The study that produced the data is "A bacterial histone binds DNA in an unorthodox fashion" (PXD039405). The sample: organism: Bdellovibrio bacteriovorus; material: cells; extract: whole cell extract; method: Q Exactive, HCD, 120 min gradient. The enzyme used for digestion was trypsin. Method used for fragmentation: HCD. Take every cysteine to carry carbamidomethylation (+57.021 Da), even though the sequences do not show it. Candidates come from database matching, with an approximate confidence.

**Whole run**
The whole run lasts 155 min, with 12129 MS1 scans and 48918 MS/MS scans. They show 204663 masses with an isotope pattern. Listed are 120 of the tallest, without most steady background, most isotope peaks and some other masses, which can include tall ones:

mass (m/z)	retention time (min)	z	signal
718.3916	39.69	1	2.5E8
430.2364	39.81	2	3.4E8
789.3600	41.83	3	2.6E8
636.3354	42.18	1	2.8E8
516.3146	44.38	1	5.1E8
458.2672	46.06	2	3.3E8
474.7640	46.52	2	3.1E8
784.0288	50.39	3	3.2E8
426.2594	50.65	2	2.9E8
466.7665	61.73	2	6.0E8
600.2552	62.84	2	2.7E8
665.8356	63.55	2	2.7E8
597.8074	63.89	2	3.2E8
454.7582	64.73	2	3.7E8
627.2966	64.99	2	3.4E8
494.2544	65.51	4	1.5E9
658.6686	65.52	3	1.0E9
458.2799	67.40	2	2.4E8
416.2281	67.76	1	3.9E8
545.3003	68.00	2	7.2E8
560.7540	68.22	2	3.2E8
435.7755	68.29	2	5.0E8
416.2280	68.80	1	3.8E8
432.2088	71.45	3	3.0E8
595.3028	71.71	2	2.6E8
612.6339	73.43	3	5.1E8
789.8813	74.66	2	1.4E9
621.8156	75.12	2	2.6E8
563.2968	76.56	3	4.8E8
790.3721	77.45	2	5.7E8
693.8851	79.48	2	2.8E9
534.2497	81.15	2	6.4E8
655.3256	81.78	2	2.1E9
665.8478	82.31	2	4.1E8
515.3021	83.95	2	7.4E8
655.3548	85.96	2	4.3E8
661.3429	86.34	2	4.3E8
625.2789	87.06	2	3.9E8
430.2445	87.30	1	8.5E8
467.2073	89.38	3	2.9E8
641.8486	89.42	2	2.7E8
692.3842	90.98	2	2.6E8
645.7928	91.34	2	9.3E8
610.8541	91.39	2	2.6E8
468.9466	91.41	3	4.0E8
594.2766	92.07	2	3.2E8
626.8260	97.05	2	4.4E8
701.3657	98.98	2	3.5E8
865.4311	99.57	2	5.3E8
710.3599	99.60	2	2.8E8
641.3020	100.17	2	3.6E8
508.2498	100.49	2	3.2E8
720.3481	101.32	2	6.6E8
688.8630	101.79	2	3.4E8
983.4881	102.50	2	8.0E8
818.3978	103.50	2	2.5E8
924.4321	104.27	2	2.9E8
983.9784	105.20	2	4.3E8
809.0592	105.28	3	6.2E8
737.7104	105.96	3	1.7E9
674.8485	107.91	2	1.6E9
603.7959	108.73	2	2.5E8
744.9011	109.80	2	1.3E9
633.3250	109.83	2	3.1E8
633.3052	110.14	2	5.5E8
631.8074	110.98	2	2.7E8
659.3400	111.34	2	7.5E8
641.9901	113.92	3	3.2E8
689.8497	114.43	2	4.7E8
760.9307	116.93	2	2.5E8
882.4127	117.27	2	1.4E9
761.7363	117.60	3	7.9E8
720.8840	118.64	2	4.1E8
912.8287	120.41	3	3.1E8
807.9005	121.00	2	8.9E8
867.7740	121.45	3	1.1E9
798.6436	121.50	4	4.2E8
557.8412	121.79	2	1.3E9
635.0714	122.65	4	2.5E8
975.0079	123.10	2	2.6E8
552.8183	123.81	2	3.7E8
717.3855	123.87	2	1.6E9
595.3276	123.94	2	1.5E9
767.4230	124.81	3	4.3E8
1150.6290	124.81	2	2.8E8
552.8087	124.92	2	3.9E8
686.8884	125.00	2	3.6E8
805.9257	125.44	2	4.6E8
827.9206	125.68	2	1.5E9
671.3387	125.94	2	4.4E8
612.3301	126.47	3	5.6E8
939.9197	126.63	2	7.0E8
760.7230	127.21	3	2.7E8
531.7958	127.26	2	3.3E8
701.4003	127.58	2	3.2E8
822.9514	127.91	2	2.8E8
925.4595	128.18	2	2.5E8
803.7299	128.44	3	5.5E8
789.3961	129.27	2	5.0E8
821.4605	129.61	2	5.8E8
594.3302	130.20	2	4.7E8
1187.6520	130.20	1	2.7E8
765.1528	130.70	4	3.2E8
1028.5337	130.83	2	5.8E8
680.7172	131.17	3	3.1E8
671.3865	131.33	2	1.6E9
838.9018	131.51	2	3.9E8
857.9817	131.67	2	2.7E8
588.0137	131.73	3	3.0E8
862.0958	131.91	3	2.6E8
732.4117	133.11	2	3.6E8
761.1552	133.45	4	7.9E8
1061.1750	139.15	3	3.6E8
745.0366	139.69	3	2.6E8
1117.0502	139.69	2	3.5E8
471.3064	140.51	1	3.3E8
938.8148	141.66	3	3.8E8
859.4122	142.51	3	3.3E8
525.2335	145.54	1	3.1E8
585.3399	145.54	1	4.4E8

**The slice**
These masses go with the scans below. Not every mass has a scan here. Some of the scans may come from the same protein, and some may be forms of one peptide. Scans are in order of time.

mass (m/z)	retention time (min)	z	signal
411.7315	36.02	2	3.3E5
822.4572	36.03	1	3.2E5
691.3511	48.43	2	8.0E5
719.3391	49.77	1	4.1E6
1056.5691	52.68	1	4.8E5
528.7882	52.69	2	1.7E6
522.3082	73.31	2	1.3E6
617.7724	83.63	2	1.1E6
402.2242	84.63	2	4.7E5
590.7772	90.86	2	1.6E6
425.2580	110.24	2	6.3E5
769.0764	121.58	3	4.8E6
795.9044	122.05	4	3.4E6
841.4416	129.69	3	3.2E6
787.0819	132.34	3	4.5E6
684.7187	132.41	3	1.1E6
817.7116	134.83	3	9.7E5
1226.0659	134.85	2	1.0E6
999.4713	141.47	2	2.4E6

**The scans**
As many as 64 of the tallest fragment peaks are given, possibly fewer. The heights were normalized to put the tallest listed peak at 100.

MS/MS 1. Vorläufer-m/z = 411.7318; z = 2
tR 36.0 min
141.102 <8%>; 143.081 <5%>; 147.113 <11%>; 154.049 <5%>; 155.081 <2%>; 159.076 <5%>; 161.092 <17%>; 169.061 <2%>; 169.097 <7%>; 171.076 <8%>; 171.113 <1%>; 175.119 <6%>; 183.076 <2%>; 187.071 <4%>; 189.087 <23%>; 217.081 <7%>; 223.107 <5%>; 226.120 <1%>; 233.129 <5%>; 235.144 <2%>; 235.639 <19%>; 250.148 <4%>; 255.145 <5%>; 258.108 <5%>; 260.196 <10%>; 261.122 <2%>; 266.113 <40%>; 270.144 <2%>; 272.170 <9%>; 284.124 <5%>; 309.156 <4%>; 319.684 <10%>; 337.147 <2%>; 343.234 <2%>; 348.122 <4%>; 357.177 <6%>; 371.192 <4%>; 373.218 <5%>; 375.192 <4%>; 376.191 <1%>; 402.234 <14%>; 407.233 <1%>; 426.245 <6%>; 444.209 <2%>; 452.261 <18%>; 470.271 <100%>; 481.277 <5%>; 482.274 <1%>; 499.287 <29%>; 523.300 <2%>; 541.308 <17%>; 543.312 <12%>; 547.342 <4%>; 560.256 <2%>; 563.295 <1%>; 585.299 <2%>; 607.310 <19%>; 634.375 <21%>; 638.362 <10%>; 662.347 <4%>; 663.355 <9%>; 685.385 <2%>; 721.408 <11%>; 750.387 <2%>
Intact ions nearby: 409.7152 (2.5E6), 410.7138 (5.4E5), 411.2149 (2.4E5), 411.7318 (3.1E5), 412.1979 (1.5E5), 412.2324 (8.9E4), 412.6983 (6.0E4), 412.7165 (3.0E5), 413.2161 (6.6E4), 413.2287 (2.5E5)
Annotated peaks: 147.113 (y1 +K) | 260.196 (y2 +I) | 547.342 (y5 +STV) | 634.375 (y6 +S) | 721.408 (y7 +S) | 189.087 (b2 +TS) | 171.076 (b2-H2O) | 258.108 (b3-H2O) | 161.092 (a2)
Putative IDs:
* TSSSTVIK (98%)

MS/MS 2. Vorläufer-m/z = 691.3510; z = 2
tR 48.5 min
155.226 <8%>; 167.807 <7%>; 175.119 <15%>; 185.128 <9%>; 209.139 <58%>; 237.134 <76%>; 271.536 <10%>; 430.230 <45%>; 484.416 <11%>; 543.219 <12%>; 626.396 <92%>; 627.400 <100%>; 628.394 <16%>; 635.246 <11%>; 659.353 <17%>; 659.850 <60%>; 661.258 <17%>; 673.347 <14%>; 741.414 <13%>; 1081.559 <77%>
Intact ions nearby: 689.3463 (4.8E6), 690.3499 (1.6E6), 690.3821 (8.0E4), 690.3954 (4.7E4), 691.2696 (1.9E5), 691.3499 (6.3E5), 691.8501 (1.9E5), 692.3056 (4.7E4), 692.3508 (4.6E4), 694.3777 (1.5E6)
Annotated peaks: none made
Putative IDs: no reliable match

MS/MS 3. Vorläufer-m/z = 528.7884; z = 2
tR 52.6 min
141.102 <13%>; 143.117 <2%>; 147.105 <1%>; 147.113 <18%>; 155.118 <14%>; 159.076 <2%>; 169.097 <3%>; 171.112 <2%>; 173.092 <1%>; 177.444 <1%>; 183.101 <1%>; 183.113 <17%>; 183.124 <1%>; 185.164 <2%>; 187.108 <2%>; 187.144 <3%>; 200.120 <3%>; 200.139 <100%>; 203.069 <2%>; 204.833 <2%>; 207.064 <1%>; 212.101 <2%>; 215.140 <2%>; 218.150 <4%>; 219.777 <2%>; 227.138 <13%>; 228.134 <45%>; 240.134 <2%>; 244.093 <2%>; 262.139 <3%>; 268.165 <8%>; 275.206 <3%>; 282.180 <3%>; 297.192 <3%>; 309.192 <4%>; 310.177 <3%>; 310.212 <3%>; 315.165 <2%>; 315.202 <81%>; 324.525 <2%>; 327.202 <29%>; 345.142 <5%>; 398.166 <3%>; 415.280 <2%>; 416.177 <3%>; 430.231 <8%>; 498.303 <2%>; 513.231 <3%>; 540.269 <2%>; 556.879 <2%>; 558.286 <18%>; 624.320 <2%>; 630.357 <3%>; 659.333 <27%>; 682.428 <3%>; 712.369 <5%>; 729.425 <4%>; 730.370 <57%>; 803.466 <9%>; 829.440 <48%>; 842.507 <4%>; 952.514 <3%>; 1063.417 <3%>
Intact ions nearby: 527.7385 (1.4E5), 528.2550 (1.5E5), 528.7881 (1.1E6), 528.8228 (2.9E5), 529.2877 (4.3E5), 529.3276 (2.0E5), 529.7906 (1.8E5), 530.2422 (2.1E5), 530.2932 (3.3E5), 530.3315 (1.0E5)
Annotated peaks: 147.113 (y1 +K) | 218.150 (y2 +A) | 315.202 (y3 +P) | 430.231 (y4 +D) | 558.286 (y6 +GA) | 659.333 (y7 +T) | 730.370 (y8 +A) | 829.440 (y9 +V) | 228.134 (b2 +NL) | 327.202 (b3 +V) | 297.192 (y3-H2O) | 309.192 (b3-H2O) | 310.177 (b3-NH3) | 200.139 (a2) | 141.102 (int PA-CO) | 143.117 (int VA-CO) | 159.076 (int TG) | 169.097 (int PA) | 171.112 (int VA) | 173.092 (int AT) | 244.093 (int GAD) | 345.142 (int TGAD)
Putative IDs:
* NLVATGADPAK (99%)

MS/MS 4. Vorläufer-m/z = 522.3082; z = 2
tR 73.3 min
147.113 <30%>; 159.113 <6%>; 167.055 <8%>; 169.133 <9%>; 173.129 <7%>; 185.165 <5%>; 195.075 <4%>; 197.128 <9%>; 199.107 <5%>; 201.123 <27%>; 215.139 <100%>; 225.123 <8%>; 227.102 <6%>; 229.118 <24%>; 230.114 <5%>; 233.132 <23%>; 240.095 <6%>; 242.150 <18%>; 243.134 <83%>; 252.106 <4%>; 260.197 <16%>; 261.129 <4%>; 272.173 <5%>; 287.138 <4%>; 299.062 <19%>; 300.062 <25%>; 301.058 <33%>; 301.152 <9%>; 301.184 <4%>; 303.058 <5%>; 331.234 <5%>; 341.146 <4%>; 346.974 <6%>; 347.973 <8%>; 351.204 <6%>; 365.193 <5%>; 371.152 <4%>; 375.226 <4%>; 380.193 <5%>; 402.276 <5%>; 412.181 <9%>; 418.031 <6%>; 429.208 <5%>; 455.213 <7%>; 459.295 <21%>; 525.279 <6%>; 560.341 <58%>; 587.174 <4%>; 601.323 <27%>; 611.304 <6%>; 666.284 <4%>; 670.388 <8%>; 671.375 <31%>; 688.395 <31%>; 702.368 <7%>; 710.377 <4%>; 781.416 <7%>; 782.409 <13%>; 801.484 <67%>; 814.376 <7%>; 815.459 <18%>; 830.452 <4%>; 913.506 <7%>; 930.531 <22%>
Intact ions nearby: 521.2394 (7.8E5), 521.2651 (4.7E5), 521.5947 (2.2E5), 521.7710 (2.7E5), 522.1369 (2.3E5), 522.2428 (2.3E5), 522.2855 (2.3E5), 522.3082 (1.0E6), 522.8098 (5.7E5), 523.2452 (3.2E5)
Annotated peaks: 147.113 (y1 +K) | 260.197 (y2 +L) | 331.234 (y3 +A) | 402.276 (y4 +A) | 459.295 (y5 +G) | 560.341 (y6 +T) | 688.395 (y7 +Q) | 801.484 (y8 +I) | 930.531 (y9 +E) | 243.134 (b2 +LE) | 670.388 (y7-H2O) | 671.375 (y7-NH3) | 913.506 (y9-NH3) | 225.123 (b2-H2O) | 215.139 (a2) | 230.114 (int QT) | 242.150 (int IQ) | 287.138 (int QTG) | 301.152 (int TGAA)
Putative IDs:
* LEIQTGAALK (99%)

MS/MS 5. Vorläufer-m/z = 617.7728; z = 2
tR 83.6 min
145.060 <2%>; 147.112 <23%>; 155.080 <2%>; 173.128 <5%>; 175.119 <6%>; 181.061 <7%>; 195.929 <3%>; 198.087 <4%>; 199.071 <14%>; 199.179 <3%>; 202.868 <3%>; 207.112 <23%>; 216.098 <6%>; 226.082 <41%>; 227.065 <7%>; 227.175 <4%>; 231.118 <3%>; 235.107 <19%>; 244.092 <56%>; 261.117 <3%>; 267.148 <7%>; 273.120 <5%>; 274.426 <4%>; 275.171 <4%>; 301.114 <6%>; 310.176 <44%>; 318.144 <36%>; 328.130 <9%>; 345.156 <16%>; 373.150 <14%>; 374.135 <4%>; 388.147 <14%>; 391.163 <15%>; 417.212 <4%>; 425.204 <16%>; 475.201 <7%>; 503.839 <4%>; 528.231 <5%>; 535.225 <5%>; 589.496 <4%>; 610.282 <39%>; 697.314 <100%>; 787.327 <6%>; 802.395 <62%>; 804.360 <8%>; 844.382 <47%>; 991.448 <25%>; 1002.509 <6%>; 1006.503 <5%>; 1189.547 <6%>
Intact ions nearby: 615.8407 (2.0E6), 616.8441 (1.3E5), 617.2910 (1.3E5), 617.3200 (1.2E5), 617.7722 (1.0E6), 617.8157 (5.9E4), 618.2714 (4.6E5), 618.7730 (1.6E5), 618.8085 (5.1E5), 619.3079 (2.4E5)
Annotated peaks: 147.112 (y1 +K) | 310.176 (y2 +Y) | 425.204 (y3 +D) | 610.282 (y5 +GQ) | 697.314 (y6 +S) | 844.382 (y7 +F) | 991.448 (y8 +F) | 244.092 (b2 +EN) | 391.163 (b3 +F) | 226.082 (b2-H2O) | 227.065 (b2-NH3) | 373.150 (b3-H2O) | 374.135 (b3-NH3) | 216.098 (a2) | 145.060 (int SG) | 207.112 (int FS-CO) | 235.107 (int FS) | 273.120 (int SGQ) | 301.114 (int GQD) | 388.147 (int SGQD)
Putative IDs:
* ENFFSGQDYK (99%)

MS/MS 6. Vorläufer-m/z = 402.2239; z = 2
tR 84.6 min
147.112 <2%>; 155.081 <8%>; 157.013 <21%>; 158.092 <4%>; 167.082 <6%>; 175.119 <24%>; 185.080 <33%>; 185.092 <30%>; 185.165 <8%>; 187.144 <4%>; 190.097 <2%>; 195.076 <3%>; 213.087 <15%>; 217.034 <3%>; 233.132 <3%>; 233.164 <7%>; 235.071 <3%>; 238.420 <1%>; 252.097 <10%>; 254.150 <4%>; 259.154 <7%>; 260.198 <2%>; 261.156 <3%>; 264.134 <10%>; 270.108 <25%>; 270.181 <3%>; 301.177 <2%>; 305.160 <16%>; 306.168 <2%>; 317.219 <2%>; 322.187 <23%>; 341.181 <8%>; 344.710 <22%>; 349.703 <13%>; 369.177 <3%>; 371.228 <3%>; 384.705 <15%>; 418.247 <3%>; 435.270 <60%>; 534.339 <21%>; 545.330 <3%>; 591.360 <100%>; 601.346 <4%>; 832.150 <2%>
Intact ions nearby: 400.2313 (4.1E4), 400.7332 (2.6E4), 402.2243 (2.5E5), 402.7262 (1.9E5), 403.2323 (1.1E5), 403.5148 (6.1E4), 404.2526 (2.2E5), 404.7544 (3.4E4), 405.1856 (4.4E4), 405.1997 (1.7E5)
Annotated peaks: 175.119 (y1 +R) | 322.187 (y2 +F) | 435.270 (y3 +I) | 534.339 (y4 +V) | 591.360 (y5 +G) | 344.710 (y6++ +P) | 213.087 (b2 +DP) | 270.108 (b3 +G) | 369.177 (b4 +V) | 158.092 (y1-NH3) | 305.160 (y2-NH3) | 418.247 (y3-NH3) | 195.076 (b2-H2O) | 252.097 (b3-H2O) | 185.092 (a2) | 341.181 (a4) | 155.081 (int PG) | 254.150 (int PGV) | 270.181 (int GVI)
Putative IDs:
* DPGVIFR (99%)

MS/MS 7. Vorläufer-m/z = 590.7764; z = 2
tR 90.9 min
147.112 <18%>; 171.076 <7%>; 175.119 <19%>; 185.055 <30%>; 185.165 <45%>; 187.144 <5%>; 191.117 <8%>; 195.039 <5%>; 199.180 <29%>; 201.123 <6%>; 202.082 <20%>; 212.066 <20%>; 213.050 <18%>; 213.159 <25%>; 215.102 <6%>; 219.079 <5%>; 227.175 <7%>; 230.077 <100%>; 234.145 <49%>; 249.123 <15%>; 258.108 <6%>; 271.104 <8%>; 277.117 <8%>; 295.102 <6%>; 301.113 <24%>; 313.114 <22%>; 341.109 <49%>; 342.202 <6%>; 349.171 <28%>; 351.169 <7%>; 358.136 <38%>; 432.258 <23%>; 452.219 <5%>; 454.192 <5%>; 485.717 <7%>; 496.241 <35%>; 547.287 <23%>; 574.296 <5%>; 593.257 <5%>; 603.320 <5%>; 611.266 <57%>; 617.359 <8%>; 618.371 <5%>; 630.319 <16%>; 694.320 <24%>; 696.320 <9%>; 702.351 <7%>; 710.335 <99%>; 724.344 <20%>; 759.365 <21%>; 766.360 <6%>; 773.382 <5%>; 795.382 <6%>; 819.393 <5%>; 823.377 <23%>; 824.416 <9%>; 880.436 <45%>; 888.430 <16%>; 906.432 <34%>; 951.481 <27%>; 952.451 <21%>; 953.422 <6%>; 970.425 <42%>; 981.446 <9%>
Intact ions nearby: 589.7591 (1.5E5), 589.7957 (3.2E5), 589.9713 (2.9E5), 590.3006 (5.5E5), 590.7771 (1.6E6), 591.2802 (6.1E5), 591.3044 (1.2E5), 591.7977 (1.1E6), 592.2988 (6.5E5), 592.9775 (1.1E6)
Annotated peaks: 147.112 (y1 +K) | 234.145 (y2 +S) | 349.171 (y3 +D) | 496.241 (y4 +F) | 611.266 (y5 +D) | 710.335 (y6 +V) | 880.436 (y8 +GI) | 951.481 (y9 +A) | 230.077 (b2 +DN) | 301.113 (b3 +A) | 358.136 (b4 +G) | 593.257 (y5-H2O) | 212.066 (b2-H2O) | 213.050 (b2-NH3) | 341.109 (b4-NH3) | 454.192 (b5-NH3) | 202.082 (a2) | 185.165 (int IV-CO) | 213.159 (int IV) | 215.102 (int VD)
Putative IDs:
* DNAGIVDFDSK (99%)

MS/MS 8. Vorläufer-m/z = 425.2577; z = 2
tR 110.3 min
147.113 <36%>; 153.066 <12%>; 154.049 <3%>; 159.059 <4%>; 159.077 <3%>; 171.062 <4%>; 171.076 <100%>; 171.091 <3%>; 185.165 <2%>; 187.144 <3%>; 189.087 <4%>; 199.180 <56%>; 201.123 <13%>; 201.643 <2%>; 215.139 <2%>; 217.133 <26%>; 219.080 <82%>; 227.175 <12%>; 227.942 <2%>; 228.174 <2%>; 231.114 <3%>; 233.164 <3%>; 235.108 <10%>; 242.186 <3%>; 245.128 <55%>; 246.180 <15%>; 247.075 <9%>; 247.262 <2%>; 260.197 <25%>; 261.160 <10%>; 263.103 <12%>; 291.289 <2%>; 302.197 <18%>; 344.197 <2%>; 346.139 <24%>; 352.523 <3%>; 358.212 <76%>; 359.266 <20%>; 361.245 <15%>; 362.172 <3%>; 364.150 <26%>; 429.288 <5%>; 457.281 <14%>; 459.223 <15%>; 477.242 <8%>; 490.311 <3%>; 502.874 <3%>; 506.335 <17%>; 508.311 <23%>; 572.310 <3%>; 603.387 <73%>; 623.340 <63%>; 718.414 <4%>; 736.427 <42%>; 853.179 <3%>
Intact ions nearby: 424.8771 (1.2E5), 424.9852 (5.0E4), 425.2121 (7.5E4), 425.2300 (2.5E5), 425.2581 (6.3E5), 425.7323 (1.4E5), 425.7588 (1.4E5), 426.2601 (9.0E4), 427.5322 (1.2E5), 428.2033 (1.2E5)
Annotated peaks: 147.113 (y1 +K) | 260.197 (y2 +L) | 361.245 (y3 +T) | 508.311 (y4 +F) | 623.340 (y5 +D) | 736.427 (y6 +L) | 227.175 (b2 +LL) | 242.186 (y2-H2O) | 718.414 (y6-H2O) | 572.310 (b5-H2O) | 199.180 (a2) | 346.139 (int DFT-H2O) | 364.150 (int DFT)
Putative IDs:
* LLDFTLK (99%)

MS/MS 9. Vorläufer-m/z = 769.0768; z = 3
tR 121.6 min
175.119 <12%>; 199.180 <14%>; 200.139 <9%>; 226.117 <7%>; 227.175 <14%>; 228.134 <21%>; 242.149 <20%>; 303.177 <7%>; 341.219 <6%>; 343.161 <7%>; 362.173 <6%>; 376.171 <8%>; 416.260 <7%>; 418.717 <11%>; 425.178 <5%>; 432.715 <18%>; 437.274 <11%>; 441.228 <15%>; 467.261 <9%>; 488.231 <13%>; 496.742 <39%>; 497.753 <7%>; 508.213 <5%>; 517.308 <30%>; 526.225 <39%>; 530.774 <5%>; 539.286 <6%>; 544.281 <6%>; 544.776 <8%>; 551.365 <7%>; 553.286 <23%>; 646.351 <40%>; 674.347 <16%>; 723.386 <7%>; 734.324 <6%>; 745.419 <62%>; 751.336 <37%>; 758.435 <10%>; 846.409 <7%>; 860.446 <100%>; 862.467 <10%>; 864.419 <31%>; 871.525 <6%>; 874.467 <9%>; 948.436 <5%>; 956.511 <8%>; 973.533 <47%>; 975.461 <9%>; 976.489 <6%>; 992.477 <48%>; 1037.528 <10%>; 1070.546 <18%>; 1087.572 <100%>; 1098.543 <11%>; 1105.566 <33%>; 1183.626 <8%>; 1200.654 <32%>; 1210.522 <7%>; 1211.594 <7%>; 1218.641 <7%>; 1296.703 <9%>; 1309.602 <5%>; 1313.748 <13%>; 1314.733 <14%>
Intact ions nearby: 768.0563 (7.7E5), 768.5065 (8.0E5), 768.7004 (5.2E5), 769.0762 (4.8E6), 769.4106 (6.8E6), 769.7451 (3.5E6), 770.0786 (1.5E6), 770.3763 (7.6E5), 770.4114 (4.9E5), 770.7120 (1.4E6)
Annotated peaks: 175.119 (y1 +R) | 303.177 (y2 +Q) | 416.260 (y3 +L) | 517.308 (y4 +T) | 646.351 (y5 +E) | 745.419 (y6 +V) | 860.446 (y7 +D) | 973.533 (y8 +L) | 1087.572 (y9 +N) | 1200.654 (y10 +L) | 1313.748 (y11 +L) | 425.178 (b4) | 526.225 (b5 +T) | 751.336 (b7 +PQ) | 376.171 (b7++) | 864.419 (b8 +L) | 432.715 (b8++) | 992.477 (b9 +Q) | 496.742 (b9++) | 1105.566 (b10 +L) | 553.286 (b10++) | 1218.641 (b11 +L) | 723.386 (b13++ +NL) | 956.511 (y8-NH3) | 1070.546 (y9-NH3) | 1183.626 (y10-NH3) | 1296.703 (y11-NH3) | 508.213 (b5-H2O) | 846.409 (b8-H2O) | 488.231 (b9-NH3++) | 544.776 (b10-NH3++) | 199.180 (int LL-CO) | 200.139 (int LN-CO) | 226.117 (int PQ) | 227.175 (int LL) | 228.134 (int LN) | 242.149 (int QL) | 341.219 (int LLN) | 343.161 (int NLD) | 467.261 (int PQLQ)
Putative IDs:
* ASEHTPQLQLLNLDVETLQR (99%)

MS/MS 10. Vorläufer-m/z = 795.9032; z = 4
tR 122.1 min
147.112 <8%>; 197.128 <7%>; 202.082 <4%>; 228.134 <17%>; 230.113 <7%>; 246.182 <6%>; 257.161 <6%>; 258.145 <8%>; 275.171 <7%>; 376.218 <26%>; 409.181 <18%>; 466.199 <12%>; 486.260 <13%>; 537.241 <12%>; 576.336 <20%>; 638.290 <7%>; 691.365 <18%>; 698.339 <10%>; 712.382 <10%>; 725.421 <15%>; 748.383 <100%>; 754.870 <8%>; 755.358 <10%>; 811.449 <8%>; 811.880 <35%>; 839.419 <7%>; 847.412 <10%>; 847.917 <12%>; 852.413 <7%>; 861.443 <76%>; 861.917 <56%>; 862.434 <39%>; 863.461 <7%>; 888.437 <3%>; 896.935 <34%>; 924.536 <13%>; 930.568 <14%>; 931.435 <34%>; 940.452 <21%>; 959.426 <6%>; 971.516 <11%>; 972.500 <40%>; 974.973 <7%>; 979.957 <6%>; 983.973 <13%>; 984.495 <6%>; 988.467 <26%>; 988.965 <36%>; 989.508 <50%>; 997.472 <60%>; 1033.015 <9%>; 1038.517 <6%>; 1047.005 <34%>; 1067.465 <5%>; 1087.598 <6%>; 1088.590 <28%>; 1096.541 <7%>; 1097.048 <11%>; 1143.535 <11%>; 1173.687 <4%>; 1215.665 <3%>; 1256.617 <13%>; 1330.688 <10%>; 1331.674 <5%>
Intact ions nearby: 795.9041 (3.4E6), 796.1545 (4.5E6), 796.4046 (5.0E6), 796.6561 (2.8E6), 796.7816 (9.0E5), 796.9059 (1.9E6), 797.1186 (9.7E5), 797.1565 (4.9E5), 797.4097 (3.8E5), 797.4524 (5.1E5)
Annotated peaks: 147.112 (y1 +K) | 275.171 (y2 +Q) | 376.218 (y3 +T) | 576.336 (y5 +SI) | 691.365 (y6 +D) | 748.383 (y7 +G) | 989.508 (y9 +QI) | 1088.590 (y10 +V) | 409.181 (b4) | 466.199 (b5 +G) | 537.241 (b6 +A) | 638.290 (b7 +T) | 959.426 (b10 +FSS) | 1143.535 (b12 +LA) | 1256.617 (b13 +L) | 754.870 (b15++ +HD) | 811.880 (b16++ +N) | 896.935 (b18++ +VA) | 940.452 (b19++ +S) | 997.472 (b20++ +N) | 1047.005 (b21++ +V) | 698.339 (b21+++) | 1096.541 (b22++ +V) | 257.161 (y2-H2O) | 258.145 (y2-NH3) | 971.516 (y9-H2O) | 972.500 (y9-NH3) | 486.260 (y9-H2O++) | 852.413 (b17-H2O++) | 888.437 (b18-NH3++) | 931.435 (b19-H2O++) | 988.467 (b20-H2O++) | 988.965 (b20-NH3++) | 202.082 (int SN) | 228.134 (int VQ) | 230.113 (int TQ) | 1097.048 (b22++ 13C)
Putative IDs:
* DGVHGATFSSLALHDNVASNVVQIGDSITQK (99%)

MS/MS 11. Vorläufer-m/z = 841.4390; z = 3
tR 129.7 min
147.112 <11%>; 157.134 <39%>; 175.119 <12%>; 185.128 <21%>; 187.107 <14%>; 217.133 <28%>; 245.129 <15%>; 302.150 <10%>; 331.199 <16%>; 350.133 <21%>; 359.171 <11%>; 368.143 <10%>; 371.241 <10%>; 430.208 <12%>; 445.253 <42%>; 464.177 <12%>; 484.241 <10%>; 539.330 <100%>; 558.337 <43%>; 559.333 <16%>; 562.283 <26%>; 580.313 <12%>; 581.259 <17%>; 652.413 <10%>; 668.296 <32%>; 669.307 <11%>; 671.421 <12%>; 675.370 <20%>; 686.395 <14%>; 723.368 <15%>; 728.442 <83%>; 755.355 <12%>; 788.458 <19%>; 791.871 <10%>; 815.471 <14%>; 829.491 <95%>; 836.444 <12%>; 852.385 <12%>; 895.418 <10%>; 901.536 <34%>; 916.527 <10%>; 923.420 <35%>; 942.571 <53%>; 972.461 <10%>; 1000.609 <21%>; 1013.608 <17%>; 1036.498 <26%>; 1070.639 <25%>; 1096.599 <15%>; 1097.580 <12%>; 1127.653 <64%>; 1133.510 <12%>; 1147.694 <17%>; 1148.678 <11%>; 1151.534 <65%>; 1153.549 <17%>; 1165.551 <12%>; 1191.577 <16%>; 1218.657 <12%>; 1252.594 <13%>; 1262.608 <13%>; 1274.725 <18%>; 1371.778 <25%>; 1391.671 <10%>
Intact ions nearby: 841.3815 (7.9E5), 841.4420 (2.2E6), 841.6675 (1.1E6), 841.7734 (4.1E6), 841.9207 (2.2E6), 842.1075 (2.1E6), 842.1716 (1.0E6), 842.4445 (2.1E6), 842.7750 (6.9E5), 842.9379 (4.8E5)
Annotated peaks: 175.119 (y1 +R) | 445.253 (y4 +GVN) | 558.337 (y5 +L) | 671.421 (y6 +I) | 728.442 (y7 +G) | 829.491 (y8 +T) | 942.571 (y9 +L) | 1013.608 (y10 +A) | 1070.639 (y11 +G) | 1127.653 (y12 +G) | 1274.725 (y13 +F) | 1371.778 (y14 +P) | 686.395 (y14++) | 668.296 (b6) | 852.385 (b8 +PS) | 923.420 (b9 +A) | 1036.498 (b10 +L) | 1151.534 (b11 +D) | 755.355 (b15++) | 1133.510 (b11-H2O) | 157.134 (int AL-CO) | 185.128 (int AL) | 217.133 (int PF-CO) | 245.129 (int PF) | 302.150 (int PFG) | 359.171 (int PFGG) | 430.208 (int PFGGA) | 484.241 (int PSALD)
Putative IDs:
* VETHNSPSALDPFGGALTGILGVNR (95%)
Likely co-fragmented peptide: YGGEEFVLLLSGSPSK, charge 2, m/z 841.94; its peaks: 147.112 (y1) | 331.199 (y3) | 562.283 (y6) | 675.370 (y7) | 788.458 (y8) | 895.418 (b8) | 901.536 (y9) | 1000.609 (y10)

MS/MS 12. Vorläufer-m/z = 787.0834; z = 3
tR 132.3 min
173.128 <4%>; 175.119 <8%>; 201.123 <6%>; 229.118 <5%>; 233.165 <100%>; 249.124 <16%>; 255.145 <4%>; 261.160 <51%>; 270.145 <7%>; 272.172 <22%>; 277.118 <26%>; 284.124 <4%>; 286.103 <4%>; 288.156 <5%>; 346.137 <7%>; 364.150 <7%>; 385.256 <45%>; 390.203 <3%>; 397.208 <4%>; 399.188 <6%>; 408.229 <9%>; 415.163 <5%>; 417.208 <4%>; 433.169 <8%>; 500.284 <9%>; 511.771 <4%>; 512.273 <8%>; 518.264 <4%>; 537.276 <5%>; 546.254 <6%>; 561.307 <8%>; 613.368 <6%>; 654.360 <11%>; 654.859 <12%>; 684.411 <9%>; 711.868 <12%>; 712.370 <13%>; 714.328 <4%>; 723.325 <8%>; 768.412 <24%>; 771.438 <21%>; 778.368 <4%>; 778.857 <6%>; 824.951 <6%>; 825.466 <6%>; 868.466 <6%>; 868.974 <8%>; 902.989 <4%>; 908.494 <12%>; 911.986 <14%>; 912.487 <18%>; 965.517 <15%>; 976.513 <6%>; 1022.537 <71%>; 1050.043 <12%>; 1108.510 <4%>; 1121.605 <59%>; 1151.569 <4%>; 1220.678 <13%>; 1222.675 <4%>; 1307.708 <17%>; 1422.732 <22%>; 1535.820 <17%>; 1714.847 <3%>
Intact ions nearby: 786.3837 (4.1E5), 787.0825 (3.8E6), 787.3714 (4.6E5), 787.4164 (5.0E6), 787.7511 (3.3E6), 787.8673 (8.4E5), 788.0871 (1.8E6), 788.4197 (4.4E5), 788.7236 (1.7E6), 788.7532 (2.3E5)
Annotated peaks: 175.119 (y1 +R) | 272.172 (y2 +P) | 385.256 (y3 +I) | 500.284 (y4 +D) | 613.368 (y5 +I) | 684.411 (y6 +A) | 771.438 (y7 +S) | 908.494 (y8 +H) | 965.517 (y9 +G) | 1022.537 (y10 +G) | 511.771 (y10++) | 1121.605 (y11 +V) | 561.307 (y11++) | 1220.678 (y12 +V) | 1307.708 (y13 +S) | 654.360 (y13++) | 1422.732 (y14 +D) | 711.868 (y14++) | 1535.820 (y15 +L) | 768.412 (y15++) | 824.951 (y16++ +I) | 868.466 (y17++ +S) | 911.986 (y18++ +S) | 976.513 (y19++ +E) | 1050.043 (y20++ +F) | 261.160 (b2 +FI) | 408.229 (b3 +F) | 537.276 (b4 +E) | 255.145 (y2-NH3) | 902.989 (y18-H2O++) | 233.165 (a2) | 173.128 (int SI-CO) | 201.123 (int SI) | 229.118 (int LD) | 249.124 (int FE-CO) | 270.145 (int SSI-H2O) | 277.118 (int FE) | 288.156 (int SSI) | 364.150 (int FES) | 390.203 (int IFE) | 654.859 (y13++ 13C) | 712.370 (y14++ 13C) | 868.974 (y17++ 13C) | 912.487 (y18++ 13C)
Putative IDs:
* FIFESSILDSVVGGHSAIDIPR (99%)

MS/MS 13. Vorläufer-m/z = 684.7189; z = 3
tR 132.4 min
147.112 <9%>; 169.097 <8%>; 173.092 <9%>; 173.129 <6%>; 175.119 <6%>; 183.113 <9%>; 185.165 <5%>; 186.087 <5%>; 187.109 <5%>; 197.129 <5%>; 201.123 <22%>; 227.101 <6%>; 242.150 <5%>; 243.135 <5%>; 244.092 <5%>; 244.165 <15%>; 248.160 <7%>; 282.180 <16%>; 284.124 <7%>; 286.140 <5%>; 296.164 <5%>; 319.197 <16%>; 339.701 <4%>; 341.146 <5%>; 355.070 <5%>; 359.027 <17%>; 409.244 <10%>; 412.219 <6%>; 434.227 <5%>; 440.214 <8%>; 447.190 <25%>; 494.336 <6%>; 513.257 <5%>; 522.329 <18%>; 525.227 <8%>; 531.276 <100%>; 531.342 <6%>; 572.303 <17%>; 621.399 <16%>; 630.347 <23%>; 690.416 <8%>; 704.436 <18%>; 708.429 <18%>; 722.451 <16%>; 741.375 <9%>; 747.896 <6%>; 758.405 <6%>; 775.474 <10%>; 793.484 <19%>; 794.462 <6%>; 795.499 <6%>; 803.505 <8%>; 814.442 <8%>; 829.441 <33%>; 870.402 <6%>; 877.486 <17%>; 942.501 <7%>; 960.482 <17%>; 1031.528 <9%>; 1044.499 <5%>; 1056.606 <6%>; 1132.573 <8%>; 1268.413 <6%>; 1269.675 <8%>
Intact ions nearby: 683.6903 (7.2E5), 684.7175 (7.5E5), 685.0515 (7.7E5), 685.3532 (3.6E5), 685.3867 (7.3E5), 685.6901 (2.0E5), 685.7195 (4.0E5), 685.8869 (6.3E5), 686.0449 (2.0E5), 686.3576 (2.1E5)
Annotated peaks: 147.112 (y1 +K) | 248.160 (y2 +T) | 319.197 (y3 +A) | 434.227 (y4 +D) | 531.276 (y5 +P) | 630.347 (y6 +V) | 758.405 (y7 +Q) | 829.441 (y8 +A) | 960.482 (y9 +M) | 1031.528 (y10 +A) | 1132.573 (y11 +T) | 201.123 (b2 +IS) | 708.429 (b7) | 741.375 (y7-NH3) | 183.113 (b2-H2O) | 282.180 (b3-H2O) | 690.416 (b7-H2O) | 803.505 (b8-H2O) | 173.129 (a2) | 169.097 (int SV-H2O) | 173.092 (int TA) | 187.109 (int SV) | 197.129 (int VP) | 284.124 (int PDA) | 409.244 (int PPTL) | 440.214 (int QVPD) | 522.329 (int PPTLL) | 621.399 (int PPTLLV)
Putative IDs:
* ISVPPTLLVTAMAQVPDATK (99%)

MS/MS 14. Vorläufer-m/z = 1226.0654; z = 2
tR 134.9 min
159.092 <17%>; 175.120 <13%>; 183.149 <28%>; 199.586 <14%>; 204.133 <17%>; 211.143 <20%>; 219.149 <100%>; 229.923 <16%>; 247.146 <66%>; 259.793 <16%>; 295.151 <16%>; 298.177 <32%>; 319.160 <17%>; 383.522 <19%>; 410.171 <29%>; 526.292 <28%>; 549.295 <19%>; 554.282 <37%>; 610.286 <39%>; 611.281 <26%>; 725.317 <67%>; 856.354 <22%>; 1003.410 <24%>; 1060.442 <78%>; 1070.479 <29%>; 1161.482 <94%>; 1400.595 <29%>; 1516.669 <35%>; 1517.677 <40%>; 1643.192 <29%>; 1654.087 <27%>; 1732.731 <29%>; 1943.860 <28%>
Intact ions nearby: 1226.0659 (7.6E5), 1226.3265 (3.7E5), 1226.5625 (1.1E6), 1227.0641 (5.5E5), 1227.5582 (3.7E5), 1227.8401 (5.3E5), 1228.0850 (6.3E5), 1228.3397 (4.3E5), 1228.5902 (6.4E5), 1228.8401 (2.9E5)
Annotated peaks: 204.133 (y2 +GK) | 319.160 (y3 +D) | 610.286 (y5 +YQ) | 725.317 (y6 +D) | 856.354 (y7 +M) | 1003.410 (y8 +F) | 1060.442 (y9 +G) | 1161.482 (y10 +T) | 1516.669 (y13 +VQQ) | 1732.731 (y15 +SE) | 247.146 (b2 +VF) | 1400.595 (y12-NH3) | 219.149 (a2) | 183.149 (int PI-CO) | 211.143 (int PI) | 298.177 (int PIS) | 410.171 (int FFD) | 1517.677 (y13 13C)
Putative IDs:
* VFFDPISEVQQTGFMDYQDGK (99%)

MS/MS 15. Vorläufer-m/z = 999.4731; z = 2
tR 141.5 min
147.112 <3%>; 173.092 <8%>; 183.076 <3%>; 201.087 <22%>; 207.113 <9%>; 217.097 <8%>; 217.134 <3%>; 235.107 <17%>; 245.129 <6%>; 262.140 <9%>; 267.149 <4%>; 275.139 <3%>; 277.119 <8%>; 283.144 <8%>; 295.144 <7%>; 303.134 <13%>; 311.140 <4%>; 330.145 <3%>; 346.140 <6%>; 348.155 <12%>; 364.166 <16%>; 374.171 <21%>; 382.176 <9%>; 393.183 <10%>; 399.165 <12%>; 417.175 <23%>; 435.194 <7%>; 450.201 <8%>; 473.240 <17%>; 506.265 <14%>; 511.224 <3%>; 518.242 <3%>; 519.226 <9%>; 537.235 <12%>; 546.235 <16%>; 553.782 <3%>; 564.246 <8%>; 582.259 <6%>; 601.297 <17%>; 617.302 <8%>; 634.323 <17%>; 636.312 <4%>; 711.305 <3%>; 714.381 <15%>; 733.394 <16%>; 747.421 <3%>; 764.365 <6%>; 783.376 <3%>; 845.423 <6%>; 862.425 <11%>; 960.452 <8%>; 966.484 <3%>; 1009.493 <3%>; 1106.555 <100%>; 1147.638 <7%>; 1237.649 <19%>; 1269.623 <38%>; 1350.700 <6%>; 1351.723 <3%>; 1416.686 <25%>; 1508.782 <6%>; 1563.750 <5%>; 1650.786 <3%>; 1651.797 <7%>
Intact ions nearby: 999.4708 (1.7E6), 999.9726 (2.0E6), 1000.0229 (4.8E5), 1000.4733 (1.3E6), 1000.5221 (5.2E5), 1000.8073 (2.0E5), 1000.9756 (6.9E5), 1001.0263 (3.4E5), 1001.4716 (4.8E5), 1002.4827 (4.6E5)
Annotated peaks: 147.112 (y1 +K) | 262.140 (y2 +D) | 393.183 (y3 +M) | 506.265 (y4 +I) | 634.323 (y5 +Q) | 733.394 (y6 +V) | 862.425 (y7 +E) | 1009.493 (y8 +F) | 1106.555 (y9 +P) | 553.782 (y9++) | 1269.623 (y10 +Y) | 1416.686 (y11 +F) | 1563.750 (y12 +F) | 1650.786 (y13 +S) | 201.087 (b2 +EA) | 348.155 (b3 +F) | 435.194 (b4 +S) | 582.259 (b5 +F) | 617.302 (y5-NH3) | 183.076 (b2-H2O) | 330.145 (b3-H2O) | 417.175 (b4-H2O) | 564.246 (b5-H2O) | 711.305 (b6-H2O) | 173.092 (a2) | 207.113 (int FS-CO) | 217.097 (int FS-H2O) | 217.134 (int PF-CO) | 235.107 (int FS) | 245.129 (int PF) | 267.149 (int FF-CO) | 277.119 (int FE) | 283.144 (int FY-CO) | 295.144 (int FF) | 311.140 (int FY) | 364.166 (int FSF-H2O) | 374.171 (int PFE) | 382.176 (int FSF) | 473.240 (int PFEV) | 537.235 (int YPFE) | 601.297 (int PFEVQ) | 714.381 (int PFEVQI)
Putative IDs:
* EAFSFFYPFEVQIMDK (99%)

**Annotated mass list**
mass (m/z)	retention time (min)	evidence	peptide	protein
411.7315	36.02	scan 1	TSSSTVIK	TIGR04552 family protein (Q6MM05)
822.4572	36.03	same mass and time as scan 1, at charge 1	TSSSTVIK	TIGR04552 family protein (Q6MM05)
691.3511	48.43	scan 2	unlabelled	-
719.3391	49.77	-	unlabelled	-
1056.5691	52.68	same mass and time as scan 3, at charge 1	NLVATGADPAK	purL
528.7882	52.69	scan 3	NLVATGADPAK	purL
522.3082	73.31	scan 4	LEIQTGAALK	purL
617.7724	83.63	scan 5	ENFFSGQDYK	TIGR04552 family protein (Q6MM05)
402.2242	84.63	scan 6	DPGVIFR	purL
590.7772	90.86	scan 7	DNAGIVDFDSK	purL
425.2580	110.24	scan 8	LLDFTLK	purL
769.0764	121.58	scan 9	ASEHTPQLQLLNLDVETLQR	purL
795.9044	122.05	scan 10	DGVHGATFSSLALHDNVASNVVQIGDSITQK	purL
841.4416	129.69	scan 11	VETHNSPSALDPFGGALTGILGVNR	purL
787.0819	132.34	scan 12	FIFESSILDSVVGGHSAIDIPR	TIGR04552 family protein (Q6MM05)
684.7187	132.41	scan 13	ISVPPTLLVTAMAQVPDATK	purL
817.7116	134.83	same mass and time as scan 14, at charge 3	VFFDPISEVQQTGFMDYQDGK	purL
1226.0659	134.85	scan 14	VFFDPISEVQQTGFMDYQDGK	purL
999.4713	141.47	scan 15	EAFSFFYPFEVQIMDK	TIGR04552 family protein (Q6MM05)

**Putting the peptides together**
- Scans 1, 5, 12 and 15: 4 peptides of TIGR04552 family protein (Bd1843, Q6MM05). These scans cover residues 5-26, 181-188, 289-298 and 317-332 of its 365 residues.
- Scans 3, 4, 6, 7, 8, 9, 10, 11, 13 and 14: 10 peptides of Phosphoribosylformylglycinamidine synthase subunit PurL (purL, Q6MIZ0). These scans cover residues 59-79, 153-162, 176-195, 303-313, 320-344, 384-390, 462-492, 494-500, 740-750 and 819-838 of its 1009 residues.